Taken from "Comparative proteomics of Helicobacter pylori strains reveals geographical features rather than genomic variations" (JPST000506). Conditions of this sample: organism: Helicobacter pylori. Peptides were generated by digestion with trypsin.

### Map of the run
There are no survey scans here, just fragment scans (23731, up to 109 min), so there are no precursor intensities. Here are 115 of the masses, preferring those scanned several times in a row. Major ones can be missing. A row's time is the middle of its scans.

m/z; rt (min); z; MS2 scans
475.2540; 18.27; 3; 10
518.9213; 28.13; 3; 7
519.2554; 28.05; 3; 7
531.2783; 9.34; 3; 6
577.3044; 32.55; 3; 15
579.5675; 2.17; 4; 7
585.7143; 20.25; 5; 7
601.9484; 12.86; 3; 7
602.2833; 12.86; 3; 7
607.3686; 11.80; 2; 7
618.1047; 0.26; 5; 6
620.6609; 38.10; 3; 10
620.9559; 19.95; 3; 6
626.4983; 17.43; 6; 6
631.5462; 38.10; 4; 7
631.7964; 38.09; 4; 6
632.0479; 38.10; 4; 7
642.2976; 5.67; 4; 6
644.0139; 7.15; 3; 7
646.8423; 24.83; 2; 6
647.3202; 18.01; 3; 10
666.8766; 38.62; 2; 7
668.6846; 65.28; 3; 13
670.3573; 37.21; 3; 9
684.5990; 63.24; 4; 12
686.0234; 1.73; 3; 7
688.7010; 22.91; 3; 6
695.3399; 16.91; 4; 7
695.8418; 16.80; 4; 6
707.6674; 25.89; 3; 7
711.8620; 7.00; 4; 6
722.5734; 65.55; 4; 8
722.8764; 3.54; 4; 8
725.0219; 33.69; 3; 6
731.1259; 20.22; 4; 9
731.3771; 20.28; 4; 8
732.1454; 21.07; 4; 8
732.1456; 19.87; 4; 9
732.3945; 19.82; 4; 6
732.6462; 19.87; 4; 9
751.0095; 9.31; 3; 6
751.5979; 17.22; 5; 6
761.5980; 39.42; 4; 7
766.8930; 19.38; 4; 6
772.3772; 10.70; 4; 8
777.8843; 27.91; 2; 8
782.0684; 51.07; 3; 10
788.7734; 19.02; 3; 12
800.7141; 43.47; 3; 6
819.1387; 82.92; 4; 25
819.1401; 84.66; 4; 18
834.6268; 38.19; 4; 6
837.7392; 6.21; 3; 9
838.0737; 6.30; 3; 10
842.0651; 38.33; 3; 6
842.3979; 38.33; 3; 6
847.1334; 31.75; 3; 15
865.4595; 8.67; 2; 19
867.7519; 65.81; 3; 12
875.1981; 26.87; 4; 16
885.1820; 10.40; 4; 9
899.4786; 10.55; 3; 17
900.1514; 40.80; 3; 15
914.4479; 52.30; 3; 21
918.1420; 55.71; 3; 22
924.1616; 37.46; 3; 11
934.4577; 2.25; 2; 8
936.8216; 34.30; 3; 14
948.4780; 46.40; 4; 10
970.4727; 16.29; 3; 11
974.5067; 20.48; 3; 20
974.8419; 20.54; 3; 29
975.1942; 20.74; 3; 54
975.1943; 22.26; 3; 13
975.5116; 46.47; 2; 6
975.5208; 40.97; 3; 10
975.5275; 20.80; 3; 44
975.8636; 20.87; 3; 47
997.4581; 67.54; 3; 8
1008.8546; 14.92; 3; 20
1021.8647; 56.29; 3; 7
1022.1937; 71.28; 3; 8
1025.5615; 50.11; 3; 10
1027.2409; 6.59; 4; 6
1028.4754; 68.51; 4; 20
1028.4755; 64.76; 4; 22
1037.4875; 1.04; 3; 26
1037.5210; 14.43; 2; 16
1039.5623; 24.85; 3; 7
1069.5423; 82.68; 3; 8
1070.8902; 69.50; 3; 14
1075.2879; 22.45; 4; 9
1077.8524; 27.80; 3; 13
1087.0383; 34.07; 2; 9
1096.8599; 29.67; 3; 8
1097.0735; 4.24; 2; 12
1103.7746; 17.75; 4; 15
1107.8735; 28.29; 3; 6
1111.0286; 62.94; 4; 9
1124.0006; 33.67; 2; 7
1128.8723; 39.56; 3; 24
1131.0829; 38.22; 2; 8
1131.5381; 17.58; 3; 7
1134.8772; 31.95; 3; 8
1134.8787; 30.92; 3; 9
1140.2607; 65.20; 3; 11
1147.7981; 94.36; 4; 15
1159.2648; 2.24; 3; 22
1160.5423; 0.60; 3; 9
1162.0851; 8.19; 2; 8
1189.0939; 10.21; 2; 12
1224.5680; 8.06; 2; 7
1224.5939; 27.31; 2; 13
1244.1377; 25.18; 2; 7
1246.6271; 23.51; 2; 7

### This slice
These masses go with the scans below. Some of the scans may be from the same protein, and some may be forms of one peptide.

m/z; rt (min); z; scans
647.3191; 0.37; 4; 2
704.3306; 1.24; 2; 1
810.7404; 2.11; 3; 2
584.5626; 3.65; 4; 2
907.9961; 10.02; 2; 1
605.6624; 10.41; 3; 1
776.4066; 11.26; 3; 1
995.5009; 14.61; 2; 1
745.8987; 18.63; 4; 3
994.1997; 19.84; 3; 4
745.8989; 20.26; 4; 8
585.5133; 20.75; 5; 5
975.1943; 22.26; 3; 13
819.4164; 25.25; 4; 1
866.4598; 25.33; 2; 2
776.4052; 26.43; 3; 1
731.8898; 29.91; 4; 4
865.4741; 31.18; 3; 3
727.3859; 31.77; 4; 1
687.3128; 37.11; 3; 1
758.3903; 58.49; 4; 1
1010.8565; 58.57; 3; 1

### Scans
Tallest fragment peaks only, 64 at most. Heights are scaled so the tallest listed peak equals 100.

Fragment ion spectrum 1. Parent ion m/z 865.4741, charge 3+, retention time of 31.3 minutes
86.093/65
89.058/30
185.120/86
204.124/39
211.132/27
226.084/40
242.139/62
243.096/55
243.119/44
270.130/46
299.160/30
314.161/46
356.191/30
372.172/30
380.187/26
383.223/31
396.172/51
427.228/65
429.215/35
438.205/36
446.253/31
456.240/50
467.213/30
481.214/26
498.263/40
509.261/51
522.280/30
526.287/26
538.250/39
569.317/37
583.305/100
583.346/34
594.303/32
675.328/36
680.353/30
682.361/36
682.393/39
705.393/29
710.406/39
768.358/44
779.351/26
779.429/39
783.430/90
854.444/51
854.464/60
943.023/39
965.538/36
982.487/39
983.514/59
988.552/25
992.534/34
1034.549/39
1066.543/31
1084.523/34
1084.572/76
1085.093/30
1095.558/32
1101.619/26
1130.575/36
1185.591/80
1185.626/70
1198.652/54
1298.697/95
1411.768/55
What each peak is: 446.253 -> y3 +E[+57.0215]IK, 682.393 -> y5 +VH, 783.430 -> y6 +T, 854.464 -> y7 +A, 983.514 -> y8 +E, 1084.572 -> y9 +T, 1185.626 -> y10 +T, 1298.697 -> y11 +L, 1411.768 -> y12 +L, 943.023 -> y17²⁺, 992.534 -> y18²⁺ +V, 1085.093 -> y20²⁺ +NA, 710.406 -> b7, 383.223 -> y6-H2O²⁺, 1066.543 -> y9-H2O, 779.429 -> b8-H2O, 965.538 -> b10-H2O, 356.191 -> int. LQN, 427.228 -> int. ALQN
Proposed sequence: IALQNAVSVSSLLLTTEATVHE[+57.0215]IK, 35%; else IALQNAVSVSSLLLTTEATVH[+57.0215]EIK, 35%; else IALQNAVSVSSLLLTTEATVHEIK[+57.0215], 5%; else another sequence or form, 25%
The site of the modification is ambiguous.
From: Chaperonin GroEL (groEL, P42383), if the peptide is right

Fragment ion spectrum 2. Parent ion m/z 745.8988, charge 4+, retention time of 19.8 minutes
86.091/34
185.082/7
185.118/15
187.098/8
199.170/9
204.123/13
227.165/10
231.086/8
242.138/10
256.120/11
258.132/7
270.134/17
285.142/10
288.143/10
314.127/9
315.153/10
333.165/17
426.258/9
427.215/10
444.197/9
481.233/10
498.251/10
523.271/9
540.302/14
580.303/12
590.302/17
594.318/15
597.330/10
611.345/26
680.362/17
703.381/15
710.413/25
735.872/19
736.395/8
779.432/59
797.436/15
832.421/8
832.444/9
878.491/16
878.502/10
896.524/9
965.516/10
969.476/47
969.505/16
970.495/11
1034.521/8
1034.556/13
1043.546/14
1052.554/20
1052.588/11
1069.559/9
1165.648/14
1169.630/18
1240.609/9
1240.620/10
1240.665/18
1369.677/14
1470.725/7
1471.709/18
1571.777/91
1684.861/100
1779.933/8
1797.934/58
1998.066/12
What each peak is: 590.302 -> y4, 703.381 -> y5 +I, 832.444 -> y6 +E, 969.505 -> y7 +H, 1169.630 -> y9 +TV, 1240.665 -> y10 +A, 1369.677 -> y11 +E, 1470.725 -> y12 +T, 735.872 -> y12²⁺, 1571.777 -> y13 +T, 1684.861 -> y14 +L, 1797.934 -> y15 +L, 1998.066 -> y17 +SL, 540.302 -> b5, 611.345 -> b6 +A, 710.413 -> b7 +V, 797.436 -> b8 +S, 896.524 -> b9 +V, 444.197 -> y3-H2O, 1779.933 -> y15-H2O, 1034.556 -> y18-NH3²⁺, 594.318 -> b6-NH3, 779.432 -> b8-H2O, 878.502 -> b9-H2O, 965.516 -> b10-H2O, 1052.588 -> b11-H2O, 1165.648 -> b12-H2O
Proposed sequence: IALQNAVSVSSLLLTTEATVHEIKEE[+57.0215]K, 25%; else IALQNAVSVSSLLLTTEATVHEIKE[+57.0215]EK, 25%; else IALQNAVSVSSLLLTTEATVHEIK[+57.0215]EEK, 15%; else IALQNAVSVSSLLLTTEATVHEIKEEK[+57.0215], 5%; else another sequence or form, 30%
The site of the modification is ambiguous.
From: Chaperonin GroEL (groEL, P42383), if the peptide is right

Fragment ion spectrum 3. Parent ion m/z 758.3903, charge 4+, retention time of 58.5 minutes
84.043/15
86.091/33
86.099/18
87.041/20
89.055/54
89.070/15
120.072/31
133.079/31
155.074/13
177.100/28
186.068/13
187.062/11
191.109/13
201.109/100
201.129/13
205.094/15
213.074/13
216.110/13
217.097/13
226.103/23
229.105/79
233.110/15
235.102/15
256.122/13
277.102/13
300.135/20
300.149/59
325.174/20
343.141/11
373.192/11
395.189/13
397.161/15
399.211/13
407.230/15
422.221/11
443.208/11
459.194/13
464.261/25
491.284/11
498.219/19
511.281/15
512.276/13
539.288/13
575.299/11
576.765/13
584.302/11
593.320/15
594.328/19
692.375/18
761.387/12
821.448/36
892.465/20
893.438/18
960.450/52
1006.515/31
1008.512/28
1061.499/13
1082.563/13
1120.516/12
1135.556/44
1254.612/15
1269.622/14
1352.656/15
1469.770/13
What each peak is: 593.320 -> y5, 821.448 -> y7 +EV, 892.465 -> y8 +A, 1006.515 -> y9 +N, 1135.556 -> y10 +E, 300.149 -> b3 +DIA, 84.043 -> E-H2O immonium, 86.099 -> L/I immonium
Proposed sequence: DIAVLTGGQVISEELGLSLENAEVEFLGK, 60%; else another sequence or form, 40%
From: a variant or close relative of Chaperonin GroEL (groEL, P42383), if the peptide is right

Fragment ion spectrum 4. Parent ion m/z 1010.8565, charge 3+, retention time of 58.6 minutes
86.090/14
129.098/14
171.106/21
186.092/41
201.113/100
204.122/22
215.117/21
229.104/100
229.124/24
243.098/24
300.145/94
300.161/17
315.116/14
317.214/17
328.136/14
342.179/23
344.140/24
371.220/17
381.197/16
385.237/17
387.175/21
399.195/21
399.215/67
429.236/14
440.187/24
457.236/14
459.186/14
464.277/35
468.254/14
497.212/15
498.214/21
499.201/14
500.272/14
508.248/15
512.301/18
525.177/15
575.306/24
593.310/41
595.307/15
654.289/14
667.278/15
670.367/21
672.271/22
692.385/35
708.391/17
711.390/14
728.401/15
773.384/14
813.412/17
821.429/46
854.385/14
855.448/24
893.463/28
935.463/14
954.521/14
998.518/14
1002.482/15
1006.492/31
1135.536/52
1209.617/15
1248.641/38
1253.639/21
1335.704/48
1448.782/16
What each peak is: 317.214 -> y3 +LGK, 464.277 -> y4 +F, 692.385 -> y6 +VE, 821.429 -> y7 +E, 1006.492 -> y9 +NA, 1135.536 -> y10 +E, 1248.641 -> y11 +L, 1335.704 -> y12 +S, 1448.782 -> y13 +L, 1209.617 -> y23²⁺, 300.161 -> b3 +DIA, 399.215 -> b4 +V, 512.301 -> b5 +L, 670.367 -> b7 +TG, 855.448 -> b9 +GQ, 954.521 -> b10 +V, 575.306 -> y5-H2O
Proposed sequence: DIAVLTGGQVISEELGLSLENAEVEFLGK, 90%
From: a variant or close relative of Chaperonin GroEL (groEL, P42383)

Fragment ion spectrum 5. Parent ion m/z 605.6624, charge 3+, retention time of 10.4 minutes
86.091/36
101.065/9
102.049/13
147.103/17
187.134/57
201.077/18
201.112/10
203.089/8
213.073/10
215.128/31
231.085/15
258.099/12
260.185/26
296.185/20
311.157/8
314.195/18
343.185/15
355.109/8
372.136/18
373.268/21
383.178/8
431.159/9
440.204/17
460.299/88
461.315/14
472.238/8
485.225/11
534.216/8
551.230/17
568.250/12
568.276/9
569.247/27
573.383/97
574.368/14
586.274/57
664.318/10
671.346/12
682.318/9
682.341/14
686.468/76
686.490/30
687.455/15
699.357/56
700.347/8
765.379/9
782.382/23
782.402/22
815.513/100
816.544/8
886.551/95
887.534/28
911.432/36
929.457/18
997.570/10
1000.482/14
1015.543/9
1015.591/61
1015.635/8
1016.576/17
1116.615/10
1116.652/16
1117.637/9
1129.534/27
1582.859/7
What each peak is: 460.299 -> y4, 573.383 -> y5 +L, 686.490 -> y6 +L, 815.513 -> y7 +E, 886.551 -> y8 +A, 1015.591 -> y9 +E, 1116.652 -> y10 +T, 472.238 -> b4, 586.274 -> b5 +N, 699.357 -> b6 +I, 929.457 -> b8 +TE, 1000.482 -> b9 +A, 1129.534 -> b10 +E, 997.570 -> y9-H2O, 1582.859 -> y14-H2O, 568.276 -> b5-H2O, 569.247 -> b5-NH3, 682.341 -> b6-NH3, 782.402 -> b7-H2O, 911.432 -> b8-H2O
Proposed sequence: TLQENITEAELLSLIK, 90%
From: a variant or close relative of Bifunctional protein FolD (folD, A0A7K1P0P8)

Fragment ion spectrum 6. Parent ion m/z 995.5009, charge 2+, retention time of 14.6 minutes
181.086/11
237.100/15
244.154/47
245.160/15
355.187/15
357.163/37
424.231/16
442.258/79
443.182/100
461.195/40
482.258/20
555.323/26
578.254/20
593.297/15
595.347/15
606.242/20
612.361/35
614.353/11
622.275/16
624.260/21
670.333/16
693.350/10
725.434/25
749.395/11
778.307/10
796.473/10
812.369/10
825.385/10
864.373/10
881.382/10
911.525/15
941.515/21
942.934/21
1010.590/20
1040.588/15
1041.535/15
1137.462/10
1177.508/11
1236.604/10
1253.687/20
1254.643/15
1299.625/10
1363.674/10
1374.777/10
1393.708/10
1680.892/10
What each peak is: 442.258 -> y4, 612.361 -> y6 +GL, 725.434 -> y7 +I, 796.473 -> y8 +A, 911.525 -> y9 +D, 1010.590 -> y10 +V, 1253.687 -> y12 +NE, 461.195 -> b4, 624.260 -> b5 +Y, 595.347 -> y6-NH3, 443.182 -> b4-H2O, 606.242 -> b5-H2O, 1177.508 -> b10-NH3
Proposed sequence: [-17.0265]-QTFTYLNEVDAIGLPTPK, 90%
From: Endonuclease MutS2 (mutS2, O25338)

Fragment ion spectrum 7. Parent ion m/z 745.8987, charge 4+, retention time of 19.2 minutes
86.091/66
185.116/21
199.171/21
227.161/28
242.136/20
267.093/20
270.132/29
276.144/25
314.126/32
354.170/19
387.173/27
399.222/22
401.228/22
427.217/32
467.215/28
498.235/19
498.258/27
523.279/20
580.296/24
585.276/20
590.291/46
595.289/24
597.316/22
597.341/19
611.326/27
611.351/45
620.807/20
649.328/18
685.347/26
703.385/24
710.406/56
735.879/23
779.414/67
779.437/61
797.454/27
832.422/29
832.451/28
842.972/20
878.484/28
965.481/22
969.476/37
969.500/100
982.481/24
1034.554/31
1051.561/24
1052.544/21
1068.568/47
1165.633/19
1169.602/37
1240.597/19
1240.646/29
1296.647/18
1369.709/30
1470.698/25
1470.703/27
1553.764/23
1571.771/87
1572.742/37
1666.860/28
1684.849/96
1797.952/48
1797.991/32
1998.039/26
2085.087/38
What each peak is: 703.385 -> y5, 832.451 -> y6 +E, 969.500 -> y7 +H, 1068.568 -> y8 +V, 1169.602 -> y9 +T, 1240.646 -> y10 +A, 1369.709 -> y11 +E, 685.347 -> y11²⁺, 735.879 -> y12²⁺ +T, 1571.771 -> y13 +T, 1684.849 -> y14 +L, 1797.952 -> y15 +L, 1998.039 -> y17 +SL, 2085.087 -> y18 +S, 611.351 -> b6, 710.406 -> b7 +V, 797.454 -> b8 +S, 1051.561 -> y8-NH3, 1553.764 -> y13-H2O, 1666.860 -> y14-H2O, 1034.554 -> y18-NH3²⁺, 523.279 -> b5-NH3, 779.437 -> b8-H2O, 1165.633 -> b12-H2O
Proposed sequence: IALQNAVSVSSLLLTTEATVHEIK[+57.0215]EEK, 25%; else IALQNAVSVSSLLLTTEATVHEIKEE[+57.0215]K, 15%; else IALQNAVSVSSLLLTTEATVHEIKE[+57.0215]EK, 15%; else IALQNAVSVSSLLLTTEATVH[+57.0215]EIKEEK, 5%; else another sequence or form, 40%
The site of the modification is ambiguous.
From: Chaperonin GroEL (groEL, P42383), if the peptide is right

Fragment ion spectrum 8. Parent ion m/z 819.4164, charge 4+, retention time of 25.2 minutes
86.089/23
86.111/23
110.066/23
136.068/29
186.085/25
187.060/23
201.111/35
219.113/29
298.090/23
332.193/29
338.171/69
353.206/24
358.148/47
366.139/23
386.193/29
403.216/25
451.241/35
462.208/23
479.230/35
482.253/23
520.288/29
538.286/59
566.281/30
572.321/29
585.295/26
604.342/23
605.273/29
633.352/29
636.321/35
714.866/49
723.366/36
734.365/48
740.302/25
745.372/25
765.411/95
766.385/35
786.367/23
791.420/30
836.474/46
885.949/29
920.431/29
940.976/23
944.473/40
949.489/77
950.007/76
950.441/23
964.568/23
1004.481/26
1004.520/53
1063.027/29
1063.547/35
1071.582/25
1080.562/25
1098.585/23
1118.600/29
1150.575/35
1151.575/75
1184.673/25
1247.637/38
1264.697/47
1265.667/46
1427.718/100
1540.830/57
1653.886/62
What each peak is: 332.193 -> y3 +NAK, 566.281 -> y5 +YA, 734.365 -> y7 +PA, 1004.520 -> y9 +NR, 1151.575 -> y10 +F, 1264.697 -> y11 +L, 1427.718 -> y12 +Y, 1540.830 -> y13 +L, 1653.886 -> y14 +L, 949.489 -> y16²⁺ +ED, 1098.585 -> y19²⁺ +ANL, 538.286 -> b5, 765.411 -> b7 +LN, 836.474 -> b8 +A, 1150.575 -> b11 +QDA, 1247.637 -> y11-NH3, 940.976 -> y16-NH3²⁺, 520.288 -> b5-H2O, 745.372 -> b14-NH3²⁺
Proposed sequence: LSHLSLNAQDANLEDLLYLFNRPAYANAK, 85%; else another sequence or form, 15%
From: Outer membrane protein (BIZ48_05735, A0A1Q9J8M4)

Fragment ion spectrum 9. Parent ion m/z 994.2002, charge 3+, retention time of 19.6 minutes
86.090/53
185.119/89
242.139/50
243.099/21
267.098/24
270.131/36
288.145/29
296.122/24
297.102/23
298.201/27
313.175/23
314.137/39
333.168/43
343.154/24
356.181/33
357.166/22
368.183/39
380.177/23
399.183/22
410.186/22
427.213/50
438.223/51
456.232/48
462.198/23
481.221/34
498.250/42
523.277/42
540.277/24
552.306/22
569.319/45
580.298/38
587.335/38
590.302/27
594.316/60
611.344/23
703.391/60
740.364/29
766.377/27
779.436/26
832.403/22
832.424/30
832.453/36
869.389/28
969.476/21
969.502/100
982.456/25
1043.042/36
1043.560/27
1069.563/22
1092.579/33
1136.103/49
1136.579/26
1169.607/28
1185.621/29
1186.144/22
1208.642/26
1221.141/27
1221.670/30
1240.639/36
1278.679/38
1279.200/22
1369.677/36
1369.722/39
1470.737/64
What each peak is: 333.168 -> y2 +E[+57.0215]K, 590.302 -> y4 +KE, 703.391 -> y5 +I, 832.424 -> y6 +E, 969.502 -> y7 +H, 1169.607 -> y9 +TV, 1240.639 -> y10 +A, 1369.677 -> y11 +E, 1470.737 -> y12 +T, 1043.042 -> y18²⁺, 1092.579 -> y19²⁺ +V, 1136.103 -> y20²⁺ +S, 1185.621 -> y21²⁺ +V, 1221.141 -> y22²⁺ +A, 611.344 -> b6, 523.277 -> b5-NH3, 594.316 -> b6-NH3, 779.436 -> b8-H2O
Proposed sequence: IALQNAVSVSSLLLTTEATVHEIKEE[+57.0215]K, 20%; else IALQNAVSVSSLLLTTEATVHEIK[+57.0215]EEK, 10%; else IALQNAVSVSSLLLTTEATVHEIKE[+57.0215]EK, 5%; else another sequence or form, 65%
The site of the modification is ambiguous.
From: Chaperonin GroEL (groEL, P42383), if the peptide is right

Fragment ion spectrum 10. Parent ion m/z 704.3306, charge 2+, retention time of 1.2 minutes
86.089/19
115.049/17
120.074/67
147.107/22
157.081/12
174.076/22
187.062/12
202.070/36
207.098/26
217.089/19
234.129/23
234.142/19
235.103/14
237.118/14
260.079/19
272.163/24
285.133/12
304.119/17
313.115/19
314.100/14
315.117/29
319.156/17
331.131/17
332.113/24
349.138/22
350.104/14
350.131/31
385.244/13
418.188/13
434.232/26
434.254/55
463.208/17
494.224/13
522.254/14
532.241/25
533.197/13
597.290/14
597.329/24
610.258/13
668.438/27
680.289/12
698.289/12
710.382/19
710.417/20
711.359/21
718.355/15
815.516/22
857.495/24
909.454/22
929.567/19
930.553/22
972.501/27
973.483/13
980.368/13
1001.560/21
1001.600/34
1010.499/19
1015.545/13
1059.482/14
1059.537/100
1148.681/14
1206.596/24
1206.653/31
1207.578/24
What each peak is: 234.142 -> y2 +SK, 434.254 -> y4 +SI, 597.329 -> y5 +Y, 710.417 -> y6 +L, 972.501 -> y8 +DF, 1059.537 -> y9 +S, 1206.596 -> y10 +F, 698.289 -> b6, 533.197 -> b5-H2O
Proposed sequence: NSFSDFLYSISK, 99%
From: a variant or close relative of Outer membrane protein (BIZ48_05735, A0A1Q9J8M4)

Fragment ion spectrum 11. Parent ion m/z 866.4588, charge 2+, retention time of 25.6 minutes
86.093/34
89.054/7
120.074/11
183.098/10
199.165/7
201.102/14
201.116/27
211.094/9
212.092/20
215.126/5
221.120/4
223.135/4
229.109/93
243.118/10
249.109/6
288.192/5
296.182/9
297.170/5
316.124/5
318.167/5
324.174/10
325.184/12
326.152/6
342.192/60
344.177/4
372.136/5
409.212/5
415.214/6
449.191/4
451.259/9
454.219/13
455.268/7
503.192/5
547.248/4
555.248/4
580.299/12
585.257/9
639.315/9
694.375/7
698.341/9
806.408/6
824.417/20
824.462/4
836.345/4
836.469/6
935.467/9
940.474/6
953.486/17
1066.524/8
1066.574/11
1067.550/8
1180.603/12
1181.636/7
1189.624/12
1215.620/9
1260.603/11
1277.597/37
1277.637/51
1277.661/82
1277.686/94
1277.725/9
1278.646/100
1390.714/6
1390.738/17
What each peak is: 451.259 -> y3 +LYR, 580.299 -> y4 +E, 824.417 -> y6 +ML, 953.486 -> y7 +E, 1066.574 -> y8 +L, 1180.603 -> y9 +N, 1277.661 -> y10 +P, 1390.738 -> y11 +I, 806.408 -> y6-H2O, 935.467 -> y7-H2O
Proposed sequence: EVLIPNLEMLELYR, 99%
From: HAD-IA family hydrolase (F7218_05760, A0A7K1P1K4)

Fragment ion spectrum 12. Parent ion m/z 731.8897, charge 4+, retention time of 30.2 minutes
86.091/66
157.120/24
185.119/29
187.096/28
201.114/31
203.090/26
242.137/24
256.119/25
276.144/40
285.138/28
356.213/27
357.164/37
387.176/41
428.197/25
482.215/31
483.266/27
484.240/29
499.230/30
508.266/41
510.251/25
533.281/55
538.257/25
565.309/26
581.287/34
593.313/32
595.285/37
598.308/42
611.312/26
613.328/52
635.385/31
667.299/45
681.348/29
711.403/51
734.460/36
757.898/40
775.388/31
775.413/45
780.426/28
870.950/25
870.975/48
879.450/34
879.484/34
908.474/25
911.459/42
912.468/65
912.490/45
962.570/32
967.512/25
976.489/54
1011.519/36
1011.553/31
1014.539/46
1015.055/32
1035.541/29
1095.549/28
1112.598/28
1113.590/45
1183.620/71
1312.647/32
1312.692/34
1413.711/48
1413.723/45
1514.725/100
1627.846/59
What each peak is: 775.413 -> y6, 912.468 -> y7 +H, 1011.553 -> y8 +V, 1112.598 -> y9 +T, 1183.620 -> y10 +A, 1312.692 -> y11 +E, 1413.723 -> y12 +T, 757.898 -> y13²⁺ +T, 1627.846 -> y14 +L, 870.975 -> y15²⁺ +L, 1014.539 -> y18²⁺ +SSL, 711.403 -> b7, 1095.549 -> y9-NH3, 780.426 -> b8-H2O, 879.484 -> b9-H2O, 967.512 -> b10-NH3
Proposed sequence: IALQN[+0.9840]AVSVSSLLLTTEATVHEIKEEK, 70%; else IALQ[+0.9840]NAVSVSSLLLTTEATVHEIKEEK, 15%; else another sequence or form, 15%
The site of the modification is ambiguous.
From: Chaperonin GroEL (groEL, P42383)

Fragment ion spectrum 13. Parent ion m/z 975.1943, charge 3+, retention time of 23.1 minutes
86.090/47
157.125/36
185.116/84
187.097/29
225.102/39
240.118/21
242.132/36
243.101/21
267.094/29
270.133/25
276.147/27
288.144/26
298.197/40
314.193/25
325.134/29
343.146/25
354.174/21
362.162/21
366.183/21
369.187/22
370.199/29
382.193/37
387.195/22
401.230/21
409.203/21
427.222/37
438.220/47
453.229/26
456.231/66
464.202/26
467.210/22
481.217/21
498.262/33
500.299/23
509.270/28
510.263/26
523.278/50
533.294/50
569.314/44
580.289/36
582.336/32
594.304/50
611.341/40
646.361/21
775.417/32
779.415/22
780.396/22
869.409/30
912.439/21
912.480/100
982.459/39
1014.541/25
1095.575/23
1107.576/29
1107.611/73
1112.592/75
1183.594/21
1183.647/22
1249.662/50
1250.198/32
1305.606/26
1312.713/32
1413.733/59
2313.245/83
What each peak is: 533.294 -> y4, 775.417 -> y6 +EI, 912.480 -> y7 +H, 1112.592 -> y9 +TV, 1413.733 -> y12 +TEA, 1014.541 -> y18²⁺, 1107.611 -> y20²⁺ +SV, 2313.245 -> y21 +V, 1249.662 -> y23²⁺ +NA, 611.341 -> b6, 1183.647 -> b12, 1095.575 -> y9-NH3, 523.278 -> b5-NH3
Proposed sequence: IALQNAVSVSSLLLTTEATVHEIKEEK, 90%
From: Chaperonin GroEL (groEL, P42383)

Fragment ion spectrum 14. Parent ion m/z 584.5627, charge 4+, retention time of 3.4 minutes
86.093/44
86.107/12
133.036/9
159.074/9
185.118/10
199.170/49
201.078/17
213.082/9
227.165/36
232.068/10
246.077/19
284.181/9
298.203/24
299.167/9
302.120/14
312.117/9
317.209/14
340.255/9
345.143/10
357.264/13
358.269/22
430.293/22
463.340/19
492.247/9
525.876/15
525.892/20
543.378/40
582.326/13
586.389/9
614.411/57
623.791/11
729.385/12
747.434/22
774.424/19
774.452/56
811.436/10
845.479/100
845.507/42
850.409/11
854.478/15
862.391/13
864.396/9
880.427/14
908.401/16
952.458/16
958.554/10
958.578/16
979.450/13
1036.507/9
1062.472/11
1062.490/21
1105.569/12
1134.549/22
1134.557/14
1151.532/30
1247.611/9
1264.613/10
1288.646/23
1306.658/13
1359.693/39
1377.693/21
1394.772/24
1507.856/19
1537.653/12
What each peak is: 430.293 -> y4, 543.378 -> y5 +L, 614.411 -> y6 +A, 774.452 -> y7 +C[+57.0215], 845.479 -> y8 +A, 958.554 -> y9 +I, 1306.658 -> b14, 1377.693 -> b15 +A, 1288.646 -> b14-H2O, 1359.693 -> b15-H2O
Proposed sequence: IIAETGAGQHGVATAIAC[+57.0215]ALLGLK, 60%; else another sequence or form, 40%
From: Tryptophan synthase beta chain (trpB, A0A1Q9J9C3), if the peptide is right

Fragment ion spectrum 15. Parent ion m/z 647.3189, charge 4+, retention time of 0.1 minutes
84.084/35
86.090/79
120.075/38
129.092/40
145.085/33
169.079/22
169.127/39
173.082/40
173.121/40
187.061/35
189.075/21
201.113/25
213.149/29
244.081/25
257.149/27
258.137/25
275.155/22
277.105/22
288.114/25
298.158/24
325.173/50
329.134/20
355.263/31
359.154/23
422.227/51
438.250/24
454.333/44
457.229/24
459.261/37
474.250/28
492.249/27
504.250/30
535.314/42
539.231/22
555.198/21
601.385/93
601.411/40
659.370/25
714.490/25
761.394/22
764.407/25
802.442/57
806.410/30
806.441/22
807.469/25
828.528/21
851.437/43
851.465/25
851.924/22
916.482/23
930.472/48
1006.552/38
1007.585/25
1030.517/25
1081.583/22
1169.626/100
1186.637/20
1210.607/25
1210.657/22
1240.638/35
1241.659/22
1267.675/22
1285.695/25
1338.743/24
What each peak is: 659.370 -> y5, 806.441 -> y6 +F, 1006.552 -> y8 +SI, 1169.626 -> y9 +Y, 1240.638 -> y10 +A, 288.114 -> b3 +TAD, 359.154 -> b4 +A, 457.229 -> y4-NH3
Proposed sequence: TADAAGDGTTTATVLAYSIFK[+57.0215]EGLR, 25%; else TADAAGDGTTTATVLAYSIFKE[+57.0215]GLR, 15%; else another sequence or form, 60%
The site of the modification is ambiguous.
From: Chaperonin GroEL (groEL, P42383), if the peptide is right

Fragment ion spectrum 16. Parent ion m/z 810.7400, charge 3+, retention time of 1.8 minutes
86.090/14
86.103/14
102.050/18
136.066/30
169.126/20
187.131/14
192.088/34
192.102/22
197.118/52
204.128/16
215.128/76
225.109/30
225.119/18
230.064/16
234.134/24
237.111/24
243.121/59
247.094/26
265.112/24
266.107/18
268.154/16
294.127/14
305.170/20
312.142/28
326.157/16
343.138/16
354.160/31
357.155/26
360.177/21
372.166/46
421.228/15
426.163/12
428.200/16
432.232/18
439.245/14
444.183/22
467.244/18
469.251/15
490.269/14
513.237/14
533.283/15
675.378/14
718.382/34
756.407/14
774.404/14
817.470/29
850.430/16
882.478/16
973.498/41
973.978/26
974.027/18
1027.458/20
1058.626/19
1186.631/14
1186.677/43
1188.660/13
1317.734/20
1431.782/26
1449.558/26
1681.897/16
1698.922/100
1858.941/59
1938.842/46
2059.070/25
What each peak is: 533.283 -> y5, 817.470 -> y7 +VK[+57.0215], 1058.626 -> y9 +QL, 1186.677 -> y11 +GA, 1317.734 -> y12 +M, 1431.782 -> y13 +N, 1698.922 -> y16 +PVA, 1858.941 -> y17 +C[+57.0215], 973.498 -> y18²⁺ +S, 2059.070 -> y19 +L, 1681.897 -> y16-NH3, 225.119 -> b2-H2O, 354.160 -> b3-H2O, 467.244 -> b4-H2O, 428.200 -> int. C[+57.0215]PVA
Proposed sequence: EIELSC[+57.0215]PVANMGAQLVK[+57.0215]EVASK, 20%; else EIELSC[+57.0215]PVANMGAQLVKE[+57.0215]VASK, 15%; else another sequence or form, 65%
The site of the modification is ambiguous.
From: Chaperonin GroEL (groEL, P42383), if the peptide is right

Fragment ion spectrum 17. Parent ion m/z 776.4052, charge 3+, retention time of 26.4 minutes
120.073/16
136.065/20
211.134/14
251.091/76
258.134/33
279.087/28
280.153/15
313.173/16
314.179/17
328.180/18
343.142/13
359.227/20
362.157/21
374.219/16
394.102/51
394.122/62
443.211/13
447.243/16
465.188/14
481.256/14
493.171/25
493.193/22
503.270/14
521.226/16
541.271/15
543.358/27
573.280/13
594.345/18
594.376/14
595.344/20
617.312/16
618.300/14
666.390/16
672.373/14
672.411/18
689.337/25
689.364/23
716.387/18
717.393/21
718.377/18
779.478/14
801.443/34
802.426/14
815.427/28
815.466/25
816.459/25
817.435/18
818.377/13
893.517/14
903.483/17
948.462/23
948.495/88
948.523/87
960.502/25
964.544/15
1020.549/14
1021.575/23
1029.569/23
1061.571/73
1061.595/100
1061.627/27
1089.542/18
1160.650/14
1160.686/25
What each peak is: 716.387 -> y6, 815.466 -> y7 +V, 595.344 -> b6, 666.390 -> b7 +A, 779.478 -> b8 +I, 893.517 -> b9 +N, 964.544 -> b10 +A, 1021.575 -> b11 +G
Proposed sequence: APLAQ[+0.9840]IAINAGYDGGVVVNEVQK, 50%; else another sequence or form, 50%
From: a variant or close relative of Chaperonin GroEL (groEL, P42383), if the peptide is right

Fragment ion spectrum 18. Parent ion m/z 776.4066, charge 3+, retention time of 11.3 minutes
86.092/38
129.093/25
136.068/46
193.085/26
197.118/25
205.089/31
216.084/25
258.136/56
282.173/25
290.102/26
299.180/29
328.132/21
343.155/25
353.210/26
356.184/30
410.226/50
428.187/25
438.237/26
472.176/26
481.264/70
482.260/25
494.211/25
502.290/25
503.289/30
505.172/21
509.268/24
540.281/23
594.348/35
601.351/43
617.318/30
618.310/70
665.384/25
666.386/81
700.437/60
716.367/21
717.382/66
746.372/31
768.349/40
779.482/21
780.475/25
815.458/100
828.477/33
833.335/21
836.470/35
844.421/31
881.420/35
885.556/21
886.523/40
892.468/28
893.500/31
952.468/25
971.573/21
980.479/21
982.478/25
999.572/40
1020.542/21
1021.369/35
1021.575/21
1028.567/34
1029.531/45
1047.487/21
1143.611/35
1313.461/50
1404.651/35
What each peak is: 503.289 -> y4, 617.318 -> y5 +N, 815.458 -> y7 +VV, 1028.567 -> y10 +GGV, 1143.611 -> y11 +D, 482.260 -> b5, 666.386 -> b7 +IA, 779.482 -> b8 +I, 893.500 -> b9 +N, 1021.575 -> b11 +AG
Proposed sequence: APLAQ[+0.9840]IAINAGYDGGVVVNEVQK, 85%; else another sequence or form, 15%
From: a variant or close relative of Chaperonin GroEL (groEL, P42383)

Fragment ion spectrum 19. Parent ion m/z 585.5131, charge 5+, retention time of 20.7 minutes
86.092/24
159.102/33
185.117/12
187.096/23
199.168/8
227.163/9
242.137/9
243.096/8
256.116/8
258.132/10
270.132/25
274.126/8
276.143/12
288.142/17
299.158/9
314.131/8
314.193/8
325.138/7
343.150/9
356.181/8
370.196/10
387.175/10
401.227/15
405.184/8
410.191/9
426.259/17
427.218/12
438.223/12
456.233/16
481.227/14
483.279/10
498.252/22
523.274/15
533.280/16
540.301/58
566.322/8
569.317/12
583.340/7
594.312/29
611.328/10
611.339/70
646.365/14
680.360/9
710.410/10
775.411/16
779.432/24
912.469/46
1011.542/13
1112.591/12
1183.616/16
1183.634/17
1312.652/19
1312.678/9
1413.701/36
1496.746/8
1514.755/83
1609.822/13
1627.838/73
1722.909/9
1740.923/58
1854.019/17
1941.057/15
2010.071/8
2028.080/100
Same neutral mass as scan 13, in a different charge state, but 2 min earlier. The peaks in common include that scan's b6, y6, y7 and y9.
What each peak is: 533.280 -> y4, 646.365 -> y5 +I, 775.411 -> y6 +E, 912.469 -> y7 +H, 1011.542 -> y8 +V, 1112.591 -> y9 +T, 1183.634 -> y10 +A, 1312.678 -> y11 +E, 438.223 -> y11³⁺, 1413.701 -> y12 +T, 1514.755 -> y13 +T, 1627.838 -> y14 +L, 1740.923 -> y15 +L, 1854.019 -> y16 +L, 1941.057 -> y17 +S, 2028.080 -> y18 +S, 426.259 -> b4, 540.301 -> b5 +N, 611.339 -> b6 +A, 710.410 -> b7 +V, 1496.746 -> y13-H2O, 1609.822 -> y14-H2O, 1722.909 -> y15-H2O, 2010.071 -> y18-H2O, 523.274 -> b5-NH3, 594.312 -> b6-NH3, 779.432 -> b8-H2O
Proposed sequence: IALQNAVSVSSLLLTTEATVHEIKEEK, 99%
From: Chaperonin GroEL (groEL, P42383)

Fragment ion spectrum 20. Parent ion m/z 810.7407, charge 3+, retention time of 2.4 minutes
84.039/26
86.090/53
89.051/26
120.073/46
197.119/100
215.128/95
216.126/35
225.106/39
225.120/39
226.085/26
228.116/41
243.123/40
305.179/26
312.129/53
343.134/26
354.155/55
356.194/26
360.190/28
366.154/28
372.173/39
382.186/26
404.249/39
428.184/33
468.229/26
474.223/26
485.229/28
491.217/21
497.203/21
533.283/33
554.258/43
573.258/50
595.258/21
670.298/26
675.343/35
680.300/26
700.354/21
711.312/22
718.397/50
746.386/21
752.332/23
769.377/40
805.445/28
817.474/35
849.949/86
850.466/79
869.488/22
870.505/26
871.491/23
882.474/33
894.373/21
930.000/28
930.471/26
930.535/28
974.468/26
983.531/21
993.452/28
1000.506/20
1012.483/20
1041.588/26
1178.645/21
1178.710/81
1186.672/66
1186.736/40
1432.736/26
What each peak is: 305.179 -> y3 +ASK, 404.249 -> y4 +V, 533.283 -> y5 +E, 718.397 -> y6 +K[+57.0215], 817.474 -> y7 +V, 930.535 -> y8 +L, 1186.672 -> y11 +GAQ, 849.949 -> y16²⁺, 372.173 -> b3 +EIE, 1041.588 -> y9-NH3, 225.120 -> b2-H2O
Proposed sequence: EIELSC[+57.0215]PVANMGAQLVK[+57.0215]EVASK, 35%; else another sequence or form, 65%
From: Chaperonin GroEL (groEL, P42383), if the peptide is right

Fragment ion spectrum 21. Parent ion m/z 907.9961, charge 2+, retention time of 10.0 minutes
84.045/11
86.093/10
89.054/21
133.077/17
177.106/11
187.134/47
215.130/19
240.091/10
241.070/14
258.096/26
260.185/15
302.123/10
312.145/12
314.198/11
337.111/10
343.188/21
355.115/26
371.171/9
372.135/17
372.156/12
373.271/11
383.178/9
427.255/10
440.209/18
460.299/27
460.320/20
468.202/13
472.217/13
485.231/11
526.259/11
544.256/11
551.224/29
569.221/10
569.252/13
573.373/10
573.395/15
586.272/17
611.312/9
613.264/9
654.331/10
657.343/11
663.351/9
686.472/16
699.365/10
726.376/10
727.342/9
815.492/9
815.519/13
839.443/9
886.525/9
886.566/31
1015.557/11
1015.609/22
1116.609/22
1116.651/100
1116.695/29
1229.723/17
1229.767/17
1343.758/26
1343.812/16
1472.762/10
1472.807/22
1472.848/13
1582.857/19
The same neutral mass as scan 5, in a different charge state and at about the same time. The peaks in common include scan 5's b5, b6, y5, y7, y8, y9 and y10.
What each peak is: 460.320 -> y4, 573.395 -> y5 +L, 686.472 -> y6 +L, 815.519 -> y7 +E, 886.566 -> y8 +A, 1015.609 -> y9 +E, 1116.651 -> y10 +T, 1229.723 -> y11 +I, 1343.758 -> y12 +N, 1472.807 -> y13 +E, 586.272 -> b5, 699.365 -> b6 +I, 1582.857 -> y14-H2O, 569.252 -> b5-NH3, 427.255 -> int. AELL, 485.231 -> int. LQEN, 84.045 -> E-H2O immonium, 86.093 -> L/I immonium
Proposed sequence: TLQENITEAELLSLIK, 99%
From: a variant or close relative of Bifunctional protein FolD (folD, A0A7K1P0P8)

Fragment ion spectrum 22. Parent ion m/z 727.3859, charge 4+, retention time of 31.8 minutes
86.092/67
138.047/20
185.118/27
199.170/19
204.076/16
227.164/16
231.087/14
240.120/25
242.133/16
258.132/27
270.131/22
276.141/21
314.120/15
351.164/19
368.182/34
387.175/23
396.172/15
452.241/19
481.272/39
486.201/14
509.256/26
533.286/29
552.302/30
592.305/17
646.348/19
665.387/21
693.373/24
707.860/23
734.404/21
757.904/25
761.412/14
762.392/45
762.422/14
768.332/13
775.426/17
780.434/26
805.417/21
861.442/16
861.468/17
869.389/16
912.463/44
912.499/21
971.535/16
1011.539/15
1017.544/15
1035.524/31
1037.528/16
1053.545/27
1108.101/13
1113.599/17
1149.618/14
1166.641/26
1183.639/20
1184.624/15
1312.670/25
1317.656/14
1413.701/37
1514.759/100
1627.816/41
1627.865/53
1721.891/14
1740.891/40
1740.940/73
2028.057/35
What each peak is: 533.286 -> y4, 775.426 -> y6 +EI, 912.463 -> y7 +H, 1011.539 -> y8 +V, 1183.639 -> y10 +AT, 592.305 -> y10²⁺, 1312.670 -> y11 +E, 1413.701 -> y12 +T, 1514.759 -> y13 +T, 1627.865 -> y14 +L, 1740.940 -> y15 +L, 2028.057 -> y18 +SSL, 780.434 -> b8, 1053.545 -> b11 +VSS, 1166.641 -> b12 +L, 805.417 -> y14-H2O²⁺, 762.422 -> b8-H2O, 861.468 -> b9-H2O, 1035.524 -> b11-H2O, 1149.618 -> b12-NH3
Proposed sequence: IALQN[-17.0265]AVSVSSLLLTTEATVHEIKEEK, 45%; else IALQ[-17.0265]NAVSVSSLLLTTEATVHEIKEEK, 30%; else another sequence or form, 25%
The site of the modification is ambiguous.
From: Chaperonin GroEL (groEL, P42383), if the peptide is right

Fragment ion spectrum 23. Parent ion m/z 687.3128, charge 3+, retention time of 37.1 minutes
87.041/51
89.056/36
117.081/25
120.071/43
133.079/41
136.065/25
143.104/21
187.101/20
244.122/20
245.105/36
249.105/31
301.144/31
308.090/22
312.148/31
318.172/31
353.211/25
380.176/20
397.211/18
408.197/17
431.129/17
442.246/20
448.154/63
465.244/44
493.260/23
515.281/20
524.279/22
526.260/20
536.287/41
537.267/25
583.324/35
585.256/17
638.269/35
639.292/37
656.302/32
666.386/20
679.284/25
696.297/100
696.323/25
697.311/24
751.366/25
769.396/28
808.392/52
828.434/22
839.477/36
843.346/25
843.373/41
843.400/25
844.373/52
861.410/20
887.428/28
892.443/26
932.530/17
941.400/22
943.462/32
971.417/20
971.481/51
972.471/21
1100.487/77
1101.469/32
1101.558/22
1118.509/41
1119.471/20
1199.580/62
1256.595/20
What each peak is: 318.172 -> y3 +NGK, 465.244 -> y4 +F, 536.287 -> y5 +A, 696.323 -> y6 +C[+57.0215], 843.373 -> y7 +F, 892.443 -> y15²⁺, 656.302 -> b5, 769.396 -> b6 +L, 1118.509 -> b9 +GYE, 679.284 -> y6-NH3, 751.366 -> b6-H2O, 808.392 -> b7-H2O, 971.481 -> b8-H2O, 1100.487 -> b9-H2O, 1199.580 -> b10-H2O
Proposed sequence: EFLEHLGYEVFC[+57.0215]AFNGK, 99%
From: Transcriptional regulatory protein CrdR (crdR, O25918)

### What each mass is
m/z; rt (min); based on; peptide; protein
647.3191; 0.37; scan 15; TADAAGDGTTTATVLAYSIFK[+57.0215]EGLR (only a guess); groEL, if the peptide is right
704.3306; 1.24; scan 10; NSFSDFLYSISK; a variant or close relative of Outer membrane protein (A0A1Q9J8M4)
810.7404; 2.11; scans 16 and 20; EIELSC[+57.0215]PVANMGAQLVK[+57.0215]EVASK (only a guess); groEL, if the peptide is right
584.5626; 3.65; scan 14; IIAETGAGQHGVATAIAC[+57.0215]ALLGLK (uncertain); trpB, if the peptide is right
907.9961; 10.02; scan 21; TLQENITEAELLSLIK; a variant or close relative of folD
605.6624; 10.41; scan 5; TLQENITEAELLSLIK; a variant or close relative of folD
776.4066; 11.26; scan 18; APLAQ[+0.9840]IAINAGYDGGVVVNEVQK; a variant or close relative of groEL
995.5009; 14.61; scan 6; [-17.0265]-QTFTYLNEVDAIGLPTPK; mutS2
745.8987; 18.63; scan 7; IALQNAVSVSSLLLTTEATVHEIK[+57.0215]EEK (only a guess); groEL, if the peptide is right
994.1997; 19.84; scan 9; IALQNAVSVSSLLLTTEATVHEIKEE[+57.0215]K (only a guess); groEL, if the peptide is right
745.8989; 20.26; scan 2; IALQNAVSVSSLLLTTEATVHEIKEE[+57.0215]K (only a guess); groEL, if the peptide is right
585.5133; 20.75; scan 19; IALQNAVSVSSLLLTTEATVHEIKEEK; groEL
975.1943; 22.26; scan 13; IALQNAVSVSSLLLTTEATVHEIKEEK; groEL
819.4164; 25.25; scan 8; LSHLSLNAQDANLEDLLYLFNRPAYANAK; Outer membrane protein (A0A1Q9J8M4)
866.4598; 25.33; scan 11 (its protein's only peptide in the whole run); EVLIPNLEMLELYR; HAD-IA family hydrolase (A0A7K1P1K4) (rests on one peptide)
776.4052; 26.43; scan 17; APLAQ[+0.9840]IAINAGYDGGVVVNEVQK (uncertain); a variant or close relative of groEL, if the peptide is right
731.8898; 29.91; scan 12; IALQN[+0.9840]AVSVSSLLLTTEATVHEIKEEK (site uncertain); groEL
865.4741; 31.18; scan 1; IALQNAVSVSSLLLTTEATVHE[+57.0215]IK (only a guess); groEL, if the peptide is right
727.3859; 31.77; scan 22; IALQN[-17.0265]AVSVSSLLLTTEATVHEIKEEK (only a guess); groEL, if the peptide is right
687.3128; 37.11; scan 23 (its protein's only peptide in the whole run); EFLEHLGYEVFC[+57.0215]AFNGK; crdR (rests on one peptide)
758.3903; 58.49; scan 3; DIAVLTGGQVISEELGLSLENAEVEFLGK (uncertain); a variant or close relative of groEL, if the peptide is right
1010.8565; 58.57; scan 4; DIAVLTGGQVISEELGLSLENAEVEFLGK; a variant or close relative of groEL

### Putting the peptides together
- Scans 4, 12, 13, 18 and 19: 3 peptides of Chaperonin GroEL (groEL, P42383) or of its close relatives. Scans 1, 2, 3, 7, 9, 15, 16, 17, 20 and 22 may belong here too.
- Scans 8 and 10: 2 peptides of Outer membrane protein (BIZ48_05735, A0A1Q9J8M4) or of its close relatives.